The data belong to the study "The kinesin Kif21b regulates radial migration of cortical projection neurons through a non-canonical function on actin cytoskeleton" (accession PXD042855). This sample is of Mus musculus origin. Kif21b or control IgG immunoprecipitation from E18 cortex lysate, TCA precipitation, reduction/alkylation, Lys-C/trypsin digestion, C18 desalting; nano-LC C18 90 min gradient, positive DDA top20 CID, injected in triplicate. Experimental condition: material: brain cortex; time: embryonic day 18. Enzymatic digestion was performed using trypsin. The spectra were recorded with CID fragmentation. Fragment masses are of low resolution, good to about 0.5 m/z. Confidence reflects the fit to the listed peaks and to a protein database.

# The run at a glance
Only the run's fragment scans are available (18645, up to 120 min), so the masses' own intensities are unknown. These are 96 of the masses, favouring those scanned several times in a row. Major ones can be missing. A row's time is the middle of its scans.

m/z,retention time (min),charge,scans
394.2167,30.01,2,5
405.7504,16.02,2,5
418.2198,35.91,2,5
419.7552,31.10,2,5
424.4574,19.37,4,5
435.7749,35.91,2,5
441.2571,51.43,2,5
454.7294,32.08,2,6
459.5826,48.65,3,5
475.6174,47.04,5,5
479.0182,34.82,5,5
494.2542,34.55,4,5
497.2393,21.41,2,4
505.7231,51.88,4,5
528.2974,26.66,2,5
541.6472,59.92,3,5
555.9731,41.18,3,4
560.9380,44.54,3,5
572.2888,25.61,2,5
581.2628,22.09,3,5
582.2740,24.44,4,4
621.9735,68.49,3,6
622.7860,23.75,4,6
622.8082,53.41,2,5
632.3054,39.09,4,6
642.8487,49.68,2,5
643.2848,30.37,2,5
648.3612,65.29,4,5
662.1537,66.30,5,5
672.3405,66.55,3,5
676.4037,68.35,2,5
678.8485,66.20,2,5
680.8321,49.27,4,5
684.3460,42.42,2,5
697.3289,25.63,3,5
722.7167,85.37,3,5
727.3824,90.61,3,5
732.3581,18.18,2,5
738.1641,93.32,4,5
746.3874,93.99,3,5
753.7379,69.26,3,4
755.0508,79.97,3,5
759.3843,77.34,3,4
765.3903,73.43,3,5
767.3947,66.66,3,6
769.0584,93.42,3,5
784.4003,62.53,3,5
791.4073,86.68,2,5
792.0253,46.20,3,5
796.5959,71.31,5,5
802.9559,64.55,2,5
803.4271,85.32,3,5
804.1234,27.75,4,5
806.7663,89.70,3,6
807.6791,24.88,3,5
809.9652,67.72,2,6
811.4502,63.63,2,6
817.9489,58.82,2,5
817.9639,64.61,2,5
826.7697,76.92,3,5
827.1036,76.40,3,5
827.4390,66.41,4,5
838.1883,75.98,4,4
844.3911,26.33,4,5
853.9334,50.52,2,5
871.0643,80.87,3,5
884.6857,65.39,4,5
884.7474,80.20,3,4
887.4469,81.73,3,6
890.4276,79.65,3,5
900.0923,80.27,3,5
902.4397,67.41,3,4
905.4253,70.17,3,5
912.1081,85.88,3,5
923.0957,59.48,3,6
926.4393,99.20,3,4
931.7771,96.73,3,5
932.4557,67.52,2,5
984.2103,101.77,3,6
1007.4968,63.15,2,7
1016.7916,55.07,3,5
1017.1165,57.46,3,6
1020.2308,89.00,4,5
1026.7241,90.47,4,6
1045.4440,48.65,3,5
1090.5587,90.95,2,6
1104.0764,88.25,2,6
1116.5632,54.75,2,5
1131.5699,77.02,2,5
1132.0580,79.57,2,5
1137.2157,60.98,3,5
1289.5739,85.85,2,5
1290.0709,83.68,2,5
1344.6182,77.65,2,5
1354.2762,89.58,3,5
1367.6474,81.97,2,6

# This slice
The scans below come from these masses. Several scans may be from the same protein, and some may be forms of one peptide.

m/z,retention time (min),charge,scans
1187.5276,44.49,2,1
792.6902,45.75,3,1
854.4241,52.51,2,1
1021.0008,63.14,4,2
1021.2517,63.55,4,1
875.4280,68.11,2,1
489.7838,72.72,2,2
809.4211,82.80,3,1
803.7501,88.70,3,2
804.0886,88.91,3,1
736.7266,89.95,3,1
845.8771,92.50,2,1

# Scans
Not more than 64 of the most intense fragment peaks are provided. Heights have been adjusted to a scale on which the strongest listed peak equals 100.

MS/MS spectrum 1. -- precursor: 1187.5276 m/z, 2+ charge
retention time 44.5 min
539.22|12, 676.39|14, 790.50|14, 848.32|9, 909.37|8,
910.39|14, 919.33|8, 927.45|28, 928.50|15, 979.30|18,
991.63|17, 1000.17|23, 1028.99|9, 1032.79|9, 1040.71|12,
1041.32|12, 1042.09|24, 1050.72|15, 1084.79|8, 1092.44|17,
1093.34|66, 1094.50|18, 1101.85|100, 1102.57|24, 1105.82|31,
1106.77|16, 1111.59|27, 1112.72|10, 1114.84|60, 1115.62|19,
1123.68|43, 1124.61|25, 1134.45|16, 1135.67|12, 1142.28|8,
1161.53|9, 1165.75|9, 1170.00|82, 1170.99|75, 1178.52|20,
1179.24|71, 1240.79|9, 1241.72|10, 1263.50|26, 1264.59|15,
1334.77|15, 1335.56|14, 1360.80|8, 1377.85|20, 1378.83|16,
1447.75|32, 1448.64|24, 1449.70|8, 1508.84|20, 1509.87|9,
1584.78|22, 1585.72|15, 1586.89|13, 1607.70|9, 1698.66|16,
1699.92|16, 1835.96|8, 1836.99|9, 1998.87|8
ID: GDVFTC(cam)SVMHEALHNHYTQK (confident)
Peaks accounted for:
  1101.85 y18++
  1114.84 b19++
  1447.75 b13
  927.45 y7
  1111.59 y9
  1263.50 b11
  1448.64 b13 M+1
  1000.17 b17++
  1584.78 b14
  1178.52 precursor-H2O++
  1508.84 y12
  1377.85 y11
  1698.66 b15
  1378.83 y11 M+1
  1134.45 b10
  1050.72 b18++
  1334.77 b12
  1264.59 b11 M+1
  928.50 y7 M+1
  1585.72 b14 M+1
  790.50 y6
  676.39 y5
  539.22 y4
  1040.71 y8
  1112.72 y9 M+1
  1240.79 y10
  1509.87 y12 M+1
  1607.70 y13
  1836.99 b16 M+1
  848.32 b8-H2O or y14++
  1998.87 b17
  1360.80 y11-NH3
  1835.96 b16
  909.37 y7-H2O

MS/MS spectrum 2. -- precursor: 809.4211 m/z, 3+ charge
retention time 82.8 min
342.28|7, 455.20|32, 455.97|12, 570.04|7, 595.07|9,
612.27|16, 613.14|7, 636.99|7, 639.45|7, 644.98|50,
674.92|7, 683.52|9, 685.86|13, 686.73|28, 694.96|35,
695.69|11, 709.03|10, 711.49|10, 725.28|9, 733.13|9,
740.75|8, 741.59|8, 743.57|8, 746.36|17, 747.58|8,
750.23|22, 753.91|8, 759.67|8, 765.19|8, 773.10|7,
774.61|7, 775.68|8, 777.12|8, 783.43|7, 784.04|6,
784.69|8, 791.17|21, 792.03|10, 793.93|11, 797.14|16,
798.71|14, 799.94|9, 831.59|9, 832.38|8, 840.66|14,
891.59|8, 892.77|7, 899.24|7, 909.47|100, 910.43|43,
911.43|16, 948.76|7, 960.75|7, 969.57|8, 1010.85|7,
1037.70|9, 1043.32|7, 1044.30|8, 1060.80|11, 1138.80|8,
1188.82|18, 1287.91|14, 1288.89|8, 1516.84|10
ID: LLDFGSLSNLQVTQPTVGM(ox)NFK picked at isotope +1 (fairly confident)
Protein: Small ribosomal subunit protein eS17 (Rps17, P63276)
Peaks accounted for:
  909.47 y8
  910.43 y8 M+1
  694.96 b13++
  455.20 y8++
  750.23 b14-H2O++
  1188.82 b11
  746.36 b7
  612.27 y5
  797.14 y14++
  840.66 y15++
  1287.91 b12
  798.71 b15-H2O++
  685.86 b13-H2O++
  1060.80 b10
  1516.84 b14
  711.49 y6
  1037.70 y9
  595.07 b11++
  683.52 y12++
  831.59 y15-H2O++
  1288.89 b12 M+1
  891.59 y8-H2O
  1138.80 y10
  570.04 y10++
  342.28 b3
  613.14 y5 M+1

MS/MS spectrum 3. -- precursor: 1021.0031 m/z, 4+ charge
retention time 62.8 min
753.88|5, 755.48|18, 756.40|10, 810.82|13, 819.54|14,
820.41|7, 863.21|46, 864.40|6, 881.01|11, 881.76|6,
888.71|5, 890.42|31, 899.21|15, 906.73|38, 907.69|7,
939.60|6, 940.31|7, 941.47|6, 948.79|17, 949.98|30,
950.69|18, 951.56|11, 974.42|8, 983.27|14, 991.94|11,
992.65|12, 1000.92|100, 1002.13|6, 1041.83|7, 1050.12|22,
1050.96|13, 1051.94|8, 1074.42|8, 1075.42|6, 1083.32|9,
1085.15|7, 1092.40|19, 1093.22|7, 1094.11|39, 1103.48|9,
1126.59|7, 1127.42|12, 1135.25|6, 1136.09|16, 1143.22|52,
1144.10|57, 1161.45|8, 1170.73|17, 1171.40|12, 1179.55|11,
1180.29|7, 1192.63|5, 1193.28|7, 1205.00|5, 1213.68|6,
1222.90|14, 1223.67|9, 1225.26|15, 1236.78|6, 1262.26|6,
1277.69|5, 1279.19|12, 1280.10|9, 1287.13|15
ID: TFPSVRQSSGLYSLSSVVSVTSSSQPVTC(cam)NVAHPATNTK (fairly confident)
Peaks accounted for:
  1000.92 y19++
  1143.22 y22++
  863.21 y16++
  906.73 y17++
  949.98 y18++
  1050.12 y20++
  1092.40 b21++
  755.48 y14++
  948.79 b18++
  1287.13 b25++
  899.21 b17++
  819.54 y15++
  1222.90 b24++
  1192.63 y23++

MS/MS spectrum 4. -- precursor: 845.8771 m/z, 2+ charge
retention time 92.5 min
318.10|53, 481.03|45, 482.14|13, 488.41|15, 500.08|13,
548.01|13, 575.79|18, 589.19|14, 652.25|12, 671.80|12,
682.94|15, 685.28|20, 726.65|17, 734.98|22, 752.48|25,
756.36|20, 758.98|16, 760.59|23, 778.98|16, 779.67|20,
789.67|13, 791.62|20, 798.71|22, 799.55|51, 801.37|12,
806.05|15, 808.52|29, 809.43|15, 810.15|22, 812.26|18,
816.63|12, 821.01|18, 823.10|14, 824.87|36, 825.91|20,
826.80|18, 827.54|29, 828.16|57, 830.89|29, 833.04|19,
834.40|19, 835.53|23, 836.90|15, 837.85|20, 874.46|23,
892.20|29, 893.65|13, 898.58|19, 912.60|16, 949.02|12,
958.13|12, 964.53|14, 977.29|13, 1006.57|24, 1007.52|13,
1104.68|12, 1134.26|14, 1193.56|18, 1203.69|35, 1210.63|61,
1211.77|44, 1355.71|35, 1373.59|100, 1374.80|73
ID: SVSLTC(cam)MINGFYPSD (fairly confident)
Peaks accounted for:
  1373.59 b12
  1210.63 b11
  318.10 y3
  799.55 y7
  481.03 y4
  1211.77 b11 M+1
  1355.71 b12-H2O
  1203.69 y10
  1006.57 b9
  874.46 b8-H2O
  685.28 y6
  1193.56 b11-NH3
  912.60 y8
  836.90 precursor-H2O++
  488.41 b5
  1007.52 b9 M+1
  482.14 y4 M+1

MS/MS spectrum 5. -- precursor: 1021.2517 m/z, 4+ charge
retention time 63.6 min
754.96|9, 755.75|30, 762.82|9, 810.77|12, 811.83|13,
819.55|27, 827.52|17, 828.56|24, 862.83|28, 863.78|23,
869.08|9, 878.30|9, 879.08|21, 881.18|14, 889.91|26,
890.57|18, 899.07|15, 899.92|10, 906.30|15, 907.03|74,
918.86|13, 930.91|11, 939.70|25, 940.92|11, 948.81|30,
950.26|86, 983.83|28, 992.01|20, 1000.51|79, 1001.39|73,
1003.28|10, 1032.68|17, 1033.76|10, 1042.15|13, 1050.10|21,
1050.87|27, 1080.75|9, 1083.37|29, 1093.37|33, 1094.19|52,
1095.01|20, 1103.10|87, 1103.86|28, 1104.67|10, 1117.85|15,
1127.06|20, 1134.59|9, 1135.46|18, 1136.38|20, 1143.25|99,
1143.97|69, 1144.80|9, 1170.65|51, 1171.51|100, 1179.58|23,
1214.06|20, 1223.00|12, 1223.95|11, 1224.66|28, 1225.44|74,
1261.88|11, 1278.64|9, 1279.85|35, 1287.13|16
ID: TFPSVRQ(deam)SSGLYSLSSVVSVTSSSQPVTC(cam)NVAHPATNTK (tentative); alternatively TFPSVRQSSGLYSLSSVVSVTSSSQPVTC(cam)NVAHPATNTK picked at isotope +1 (doubtful)
Peaks accounted for (best match):
  1143.25 y22++
  1000.51 y19++
  1279.85 y25++
  1093.37 y21++
  1179.58 b23++
  1050.10 y20++
  1136.38 b22++
  1287.13 b25++
  1042.15 b20++

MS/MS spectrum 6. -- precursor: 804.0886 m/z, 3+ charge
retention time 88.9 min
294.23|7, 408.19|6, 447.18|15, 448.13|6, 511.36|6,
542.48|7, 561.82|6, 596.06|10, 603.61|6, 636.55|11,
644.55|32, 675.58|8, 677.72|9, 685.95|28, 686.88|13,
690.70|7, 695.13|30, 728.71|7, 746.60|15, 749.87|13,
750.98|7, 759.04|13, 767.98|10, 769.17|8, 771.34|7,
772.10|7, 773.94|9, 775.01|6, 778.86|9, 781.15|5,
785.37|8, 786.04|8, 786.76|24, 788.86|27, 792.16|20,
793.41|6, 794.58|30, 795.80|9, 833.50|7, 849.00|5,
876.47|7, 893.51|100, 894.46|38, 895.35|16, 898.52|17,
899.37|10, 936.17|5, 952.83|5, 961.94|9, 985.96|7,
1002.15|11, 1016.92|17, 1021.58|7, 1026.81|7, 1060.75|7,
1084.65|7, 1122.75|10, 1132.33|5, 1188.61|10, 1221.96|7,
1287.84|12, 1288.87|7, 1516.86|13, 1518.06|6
ID: LLDFGSLSNLQVTQPTVGMNFK picked at isotope +1 (fairly confident)
Protein: Small ribosomal subunit protein eS17 (Rps17, P63276)
Peaks accounted for:
  893.51 y8
  894.46 y8 M+1
  644.55 b12++
  695.13 b13++
  685.95 b13-H2O++
  788.86 y14++
  898.52 b17-H2O++
  447.18 y8++
  746.60 b7
  749.87 b14-H2O++
  1516.86 b14
  759.04 b14++
  1287.84 b12
  1188.61 b11
  1122.75 y10
  675.58 y12++
  1021.58 y9
  1288.87 b12 M+1
  876.47 y8-NH3
  1060.75 b10
  294.23 y2
  833.50 b8
  511.36 y9++
  561.82 y10++
  408.19 y3
  1518.06 b14 M+1
  849.00 b16-H2O++
  1132.33 b21++
  936.17 b18++

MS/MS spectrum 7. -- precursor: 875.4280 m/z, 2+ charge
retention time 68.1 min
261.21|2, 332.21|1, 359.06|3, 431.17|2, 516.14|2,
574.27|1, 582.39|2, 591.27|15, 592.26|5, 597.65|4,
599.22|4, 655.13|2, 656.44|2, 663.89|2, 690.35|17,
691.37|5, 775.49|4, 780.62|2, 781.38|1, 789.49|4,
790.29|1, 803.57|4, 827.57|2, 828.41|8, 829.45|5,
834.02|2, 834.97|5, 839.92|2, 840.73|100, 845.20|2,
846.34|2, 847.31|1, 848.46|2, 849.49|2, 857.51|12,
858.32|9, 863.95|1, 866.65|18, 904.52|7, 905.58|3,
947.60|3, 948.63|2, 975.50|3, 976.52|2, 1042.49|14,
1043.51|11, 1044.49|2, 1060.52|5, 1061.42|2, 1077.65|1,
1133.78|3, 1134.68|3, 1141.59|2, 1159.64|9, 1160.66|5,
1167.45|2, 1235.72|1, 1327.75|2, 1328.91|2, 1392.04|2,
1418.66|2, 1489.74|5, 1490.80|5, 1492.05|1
ID: (carb)-EELTTGTATIVC(cam)VANK (fairly confident)
Peaks accounted for:
  866.65 precursor-H2O++
  690.35 y6
  591.27 y5
  1042.49 b10-H2O
  1043.51 b10-H2O M+1
  1159.64 b11
  828.41 b8-H2O
  904.52 y8
  1490.80 b14 M+1
  1060.52 b10
  1489.74 b14
  1160.66 b11 M+1
  829.45 b8-H2O M+1
  691.37 y6 M+1
  592.26 y5 M+1
  803.57 y7
  789.49 y15++
  599.22 b5-H2O
  775.49 b7
  905.58 y8 M+1
  947.60 b9
  975.50 y9
  1418.66 b13
  1061.42 b10 M+1
  656.44 b6-H2O
  516.14 b4
  431.17 y4
  1141.59 b11-H2O
  948.63 b9 M+1
  261.21 y2
  332.21 y3

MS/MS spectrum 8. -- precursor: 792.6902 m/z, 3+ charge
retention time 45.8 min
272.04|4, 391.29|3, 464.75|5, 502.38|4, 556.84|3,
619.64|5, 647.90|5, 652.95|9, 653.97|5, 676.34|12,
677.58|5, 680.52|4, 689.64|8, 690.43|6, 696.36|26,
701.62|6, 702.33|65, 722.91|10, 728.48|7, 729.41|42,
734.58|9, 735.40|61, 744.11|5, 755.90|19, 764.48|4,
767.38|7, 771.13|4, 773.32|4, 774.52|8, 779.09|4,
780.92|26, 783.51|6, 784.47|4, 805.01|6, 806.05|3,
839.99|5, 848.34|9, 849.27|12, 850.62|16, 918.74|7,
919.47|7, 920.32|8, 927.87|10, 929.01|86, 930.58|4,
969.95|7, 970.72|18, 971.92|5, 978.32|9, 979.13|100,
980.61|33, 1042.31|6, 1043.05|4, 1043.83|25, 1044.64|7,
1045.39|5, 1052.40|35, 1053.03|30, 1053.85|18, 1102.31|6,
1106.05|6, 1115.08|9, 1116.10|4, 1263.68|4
ID: GDVFTC(cam)SVMHEALHN(deam)HYTQK picked at isotope +1 (fairly confident)
Peaks accounted for:
  979.13 y16++
  702.33 y17+++
  735.40 y18+++
  1052.40 y17++
  850.62 b15++
  676.34 y5
  1115.08 b19++
  652.95 y16+++
  848.34 b8-H2O or y14++
  689.64 y11++
  767.38 b7
  805.01 y13++
  464.75 y7++
  1263.68 b11
  272.04 b3
  556.84 y9++

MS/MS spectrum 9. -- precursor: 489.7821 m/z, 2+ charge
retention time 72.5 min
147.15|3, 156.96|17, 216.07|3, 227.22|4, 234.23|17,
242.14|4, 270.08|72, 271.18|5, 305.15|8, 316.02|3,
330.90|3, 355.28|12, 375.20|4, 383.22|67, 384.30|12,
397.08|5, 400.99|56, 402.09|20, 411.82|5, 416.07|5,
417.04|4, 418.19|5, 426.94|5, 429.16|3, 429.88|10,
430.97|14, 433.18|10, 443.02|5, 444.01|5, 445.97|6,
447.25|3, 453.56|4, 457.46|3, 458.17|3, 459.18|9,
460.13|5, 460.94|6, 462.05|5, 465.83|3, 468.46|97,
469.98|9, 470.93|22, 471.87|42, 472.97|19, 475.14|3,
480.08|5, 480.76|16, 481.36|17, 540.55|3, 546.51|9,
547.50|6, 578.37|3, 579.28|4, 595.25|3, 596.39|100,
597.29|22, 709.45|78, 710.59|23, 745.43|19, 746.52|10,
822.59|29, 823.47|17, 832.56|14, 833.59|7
ID: VGIYGWRK (doubtful); alternatively (carb)-LIIYAQSK (doubtful)
Peaks accounted for (best match):
  709.45 y5
  270.08 b3
  822.59 y6
  710.59 y5 M+1
  156.96 b2
  823.47 y6 M+1
  480.76 precursor-H2O++
  832.56 b7
  355.28 y5++
  433.18 b4
  546.51 y4
  833.59 b7 M+1
  242.14 a3
  147.15 y1

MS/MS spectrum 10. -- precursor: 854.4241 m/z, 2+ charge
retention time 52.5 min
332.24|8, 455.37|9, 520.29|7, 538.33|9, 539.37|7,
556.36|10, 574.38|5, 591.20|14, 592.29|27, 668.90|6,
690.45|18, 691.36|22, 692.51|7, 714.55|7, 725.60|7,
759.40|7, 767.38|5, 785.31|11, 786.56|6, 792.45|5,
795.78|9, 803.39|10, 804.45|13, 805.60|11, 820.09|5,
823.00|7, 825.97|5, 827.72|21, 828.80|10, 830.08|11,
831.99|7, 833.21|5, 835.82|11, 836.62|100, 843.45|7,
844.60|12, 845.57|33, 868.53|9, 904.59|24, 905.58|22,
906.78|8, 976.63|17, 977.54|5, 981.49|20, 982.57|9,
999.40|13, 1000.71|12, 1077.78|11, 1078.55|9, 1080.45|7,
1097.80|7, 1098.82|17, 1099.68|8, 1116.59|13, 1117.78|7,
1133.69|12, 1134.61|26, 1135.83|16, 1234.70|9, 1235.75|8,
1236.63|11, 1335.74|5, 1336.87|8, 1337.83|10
ID: EELTTGTATIVC(cam)VAN(deam)K (fairly confident)
Peaks accounted for:
  845.57 precursor-H2O++
  592.29 y5
  1134.61 y11
  904.59 b9
  691.36 y6
  976.63 y9
  1116.59 b11
  804.45 y7
  785.31 b8-H2O
  556.36 b5-H2O
  803.39 b8
  455.37 b4-H2O
  692.51 y6 M+1
  1117.78 b11 M+1
  725.60 y14++
  668.90 y13++
  977.54 y9 M+1

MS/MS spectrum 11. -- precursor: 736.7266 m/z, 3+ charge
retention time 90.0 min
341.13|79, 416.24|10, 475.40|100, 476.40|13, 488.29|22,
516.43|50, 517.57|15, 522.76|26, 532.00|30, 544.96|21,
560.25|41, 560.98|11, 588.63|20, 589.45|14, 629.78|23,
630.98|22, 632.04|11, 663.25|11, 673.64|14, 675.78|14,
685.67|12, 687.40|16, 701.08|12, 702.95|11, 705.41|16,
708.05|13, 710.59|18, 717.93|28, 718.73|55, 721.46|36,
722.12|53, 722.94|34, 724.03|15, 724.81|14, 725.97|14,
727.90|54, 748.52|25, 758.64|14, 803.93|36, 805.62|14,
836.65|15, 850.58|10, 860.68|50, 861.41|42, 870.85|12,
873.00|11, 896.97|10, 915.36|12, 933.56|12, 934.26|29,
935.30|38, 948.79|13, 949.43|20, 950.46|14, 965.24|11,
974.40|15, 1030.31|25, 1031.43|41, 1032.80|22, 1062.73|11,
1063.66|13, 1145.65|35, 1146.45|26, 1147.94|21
ID: M(ox)KVPYLNSLLPPFSDDKVK picked at isotope +1 (tentative); alternatively M(ox)KVPYLN(deam)SLLPPFSDDKVK (doubtful); alternatively MKVP(ox)YLN(deam)SLLPPFSDDKVK (doubtful)
Protein: Ankyrin and armadillo repeat-containing protein (Ankar, A2RT91)
Peaks accounted for (best match):
  475.40 b8++
  1031.43 b18++
  935.30 y8
  1145.65 y10
  532.00 b9++
  748.52 b6
  629.78 y11++
  949.43 b8
  588.63 b10++
  950.46 b8 M+1
  673.64 y12++
  685.67 b12++
  1062.73 b9

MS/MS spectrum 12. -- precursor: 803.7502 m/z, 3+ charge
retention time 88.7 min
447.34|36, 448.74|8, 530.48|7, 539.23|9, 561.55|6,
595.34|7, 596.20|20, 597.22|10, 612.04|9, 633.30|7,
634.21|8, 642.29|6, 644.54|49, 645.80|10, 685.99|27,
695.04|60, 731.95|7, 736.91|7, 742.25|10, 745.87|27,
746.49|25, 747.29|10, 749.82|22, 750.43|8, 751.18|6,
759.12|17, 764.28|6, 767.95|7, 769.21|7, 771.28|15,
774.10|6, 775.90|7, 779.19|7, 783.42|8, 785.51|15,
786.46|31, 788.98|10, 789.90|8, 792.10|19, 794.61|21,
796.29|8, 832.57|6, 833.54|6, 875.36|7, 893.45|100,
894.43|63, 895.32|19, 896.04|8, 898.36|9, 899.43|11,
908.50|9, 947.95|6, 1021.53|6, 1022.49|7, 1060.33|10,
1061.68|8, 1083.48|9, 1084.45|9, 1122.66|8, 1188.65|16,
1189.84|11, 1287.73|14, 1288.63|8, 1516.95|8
ID: LLDFGSLSNLQVTQPTVGMNFK (confident)
Protein: Small ribosomal subunit protein eS17 (Rps17, P63276)
Peaks accounted for:
  893.45 y8
  894.43 y8 M+1
  695.04 b13++
  644.54 b12++
  447.34 y8++
  685.99 b13-H2O++
  746.49 b7
  749.82 b14-H2O++
  596.20 y5
  759.12 b14++
  1188.65 b11
  1287.73 b12
  1189.84 b11 M+1
  788.98 y14++
  597.22 y5 M+1
  1060.33 b10
  539.23 y4
  1516.95 b14
  1288.63 b12 M+1
  796.29 y7
  1122.66 y10
  633.30 b6
  875.36 y8-H2O
  731.95 y13++
  1021.53 y9
  832.57 y15++

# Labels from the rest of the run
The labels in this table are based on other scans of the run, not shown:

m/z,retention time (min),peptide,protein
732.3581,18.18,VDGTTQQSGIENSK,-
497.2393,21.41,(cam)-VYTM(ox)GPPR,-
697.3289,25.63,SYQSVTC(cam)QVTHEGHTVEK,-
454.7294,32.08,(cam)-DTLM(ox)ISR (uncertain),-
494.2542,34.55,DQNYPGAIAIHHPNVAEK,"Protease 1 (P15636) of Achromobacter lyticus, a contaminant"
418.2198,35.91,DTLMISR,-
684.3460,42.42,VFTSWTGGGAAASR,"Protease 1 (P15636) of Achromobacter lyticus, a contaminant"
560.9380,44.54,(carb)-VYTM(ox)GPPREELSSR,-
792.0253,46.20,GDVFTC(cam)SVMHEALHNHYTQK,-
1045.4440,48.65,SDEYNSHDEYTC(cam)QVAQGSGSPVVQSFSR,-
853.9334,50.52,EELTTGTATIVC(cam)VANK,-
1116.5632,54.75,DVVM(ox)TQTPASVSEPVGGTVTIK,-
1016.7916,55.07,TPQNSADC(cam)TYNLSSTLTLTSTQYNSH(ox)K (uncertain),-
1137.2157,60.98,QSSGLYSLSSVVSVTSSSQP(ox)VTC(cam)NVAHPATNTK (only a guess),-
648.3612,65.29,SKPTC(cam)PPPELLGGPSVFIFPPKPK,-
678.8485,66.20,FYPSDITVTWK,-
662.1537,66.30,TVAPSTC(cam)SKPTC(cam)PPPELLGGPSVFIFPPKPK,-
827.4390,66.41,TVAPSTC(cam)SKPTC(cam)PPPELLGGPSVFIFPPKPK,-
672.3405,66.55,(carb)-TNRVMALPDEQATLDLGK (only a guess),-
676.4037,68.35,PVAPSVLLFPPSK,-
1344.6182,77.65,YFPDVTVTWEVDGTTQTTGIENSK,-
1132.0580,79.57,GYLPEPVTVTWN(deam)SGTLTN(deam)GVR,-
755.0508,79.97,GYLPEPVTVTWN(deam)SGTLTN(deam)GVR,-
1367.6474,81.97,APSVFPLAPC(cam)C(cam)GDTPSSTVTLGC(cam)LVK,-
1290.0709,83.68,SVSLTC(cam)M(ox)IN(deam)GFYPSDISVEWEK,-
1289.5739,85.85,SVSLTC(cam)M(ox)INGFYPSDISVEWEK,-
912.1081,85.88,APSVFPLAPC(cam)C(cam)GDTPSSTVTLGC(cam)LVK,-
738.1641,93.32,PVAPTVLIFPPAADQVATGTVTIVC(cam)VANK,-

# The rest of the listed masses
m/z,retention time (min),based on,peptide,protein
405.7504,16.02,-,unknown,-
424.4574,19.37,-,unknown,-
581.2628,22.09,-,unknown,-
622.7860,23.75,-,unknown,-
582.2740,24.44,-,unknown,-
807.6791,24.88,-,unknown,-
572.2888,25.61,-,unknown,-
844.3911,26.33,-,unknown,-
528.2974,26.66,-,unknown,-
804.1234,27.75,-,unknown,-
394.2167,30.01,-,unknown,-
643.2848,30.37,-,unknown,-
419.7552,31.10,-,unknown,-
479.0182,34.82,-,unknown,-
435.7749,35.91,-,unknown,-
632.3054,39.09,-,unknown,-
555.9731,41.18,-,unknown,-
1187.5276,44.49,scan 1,GDVFTC(cam)SVMHEALHNHYTQK,-
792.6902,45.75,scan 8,GDVFTC(cam)SVMHEALHN(deam)HYTQK picked at isotope +1,-
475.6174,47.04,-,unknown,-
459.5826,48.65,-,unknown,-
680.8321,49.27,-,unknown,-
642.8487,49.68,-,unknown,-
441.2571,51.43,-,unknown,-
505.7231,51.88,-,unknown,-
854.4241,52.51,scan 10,EELTTGTATIVC(cam)VAN(deam)K,-
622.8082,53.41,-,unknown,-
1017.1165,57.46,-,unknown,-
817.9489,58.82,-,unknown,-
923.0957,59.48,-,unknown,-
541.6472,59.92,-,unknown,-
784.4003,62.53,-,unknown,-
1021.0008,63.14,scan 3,TFPSVRQSSGLYSLSSVVSVTSSSQPVTC(cam)NVAHPATNTK,-
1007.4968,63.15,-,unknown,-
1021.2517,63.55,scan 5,TFPSVRQ(deam)SSGLYSLSSVVSVTSSSQPVTC(cam)NVAHPATNTK (only a guess),-
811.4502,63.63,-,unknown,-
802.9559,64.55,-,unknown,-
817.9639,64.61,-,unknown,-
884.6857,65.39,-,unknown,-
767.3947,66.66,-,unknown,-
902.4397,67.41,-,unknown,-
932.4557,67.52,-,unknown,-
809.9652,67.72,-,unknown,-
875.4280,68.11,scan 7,(carb)-EELTTGTATIVC(cam)VANK,-
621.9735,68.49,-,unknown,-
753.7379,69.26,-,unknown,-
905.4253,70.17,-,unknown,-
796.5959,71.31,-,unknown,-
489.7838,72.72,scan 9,VGIYGWRK (only a guess),-
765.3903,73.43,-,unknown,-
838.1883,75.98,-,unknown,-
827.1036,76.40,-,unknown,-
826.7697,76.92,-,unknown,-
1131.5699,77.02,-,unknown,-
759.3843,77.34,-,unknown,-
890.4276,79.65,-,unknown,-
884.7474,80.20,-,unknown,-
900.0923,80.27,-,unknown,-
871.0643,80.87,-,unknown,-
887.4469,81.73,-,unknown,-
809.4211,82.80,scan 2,LLDFGSLSNLQVTQPTVGM(ox)NFK picked at isotope +1,Rps17
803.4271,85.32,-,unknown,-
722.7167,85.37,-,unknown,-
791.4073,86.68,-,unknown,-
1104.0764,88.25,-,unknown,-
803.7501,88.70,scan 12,LLDFGSLSNLQVTQPTVGMNFK,Rps17
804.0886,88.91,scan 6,LLDFGSLSNLQVTQPTVGMNFK picked at isotope +1,Rps17
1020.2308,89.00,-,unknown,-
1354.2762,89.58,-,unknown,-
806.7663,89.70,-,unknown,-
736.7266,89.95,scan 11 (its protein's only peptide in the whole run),M(ox)KVPYLNSLLPPFSDDKVK picked at isotope +1 (modification uncertain),Ankar (rests on one peptide)
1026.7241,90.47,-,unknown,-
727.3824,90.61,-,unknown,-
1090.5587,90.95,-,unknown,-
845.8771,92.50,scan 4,SVSLTC(cam)MINGFYPSD,-
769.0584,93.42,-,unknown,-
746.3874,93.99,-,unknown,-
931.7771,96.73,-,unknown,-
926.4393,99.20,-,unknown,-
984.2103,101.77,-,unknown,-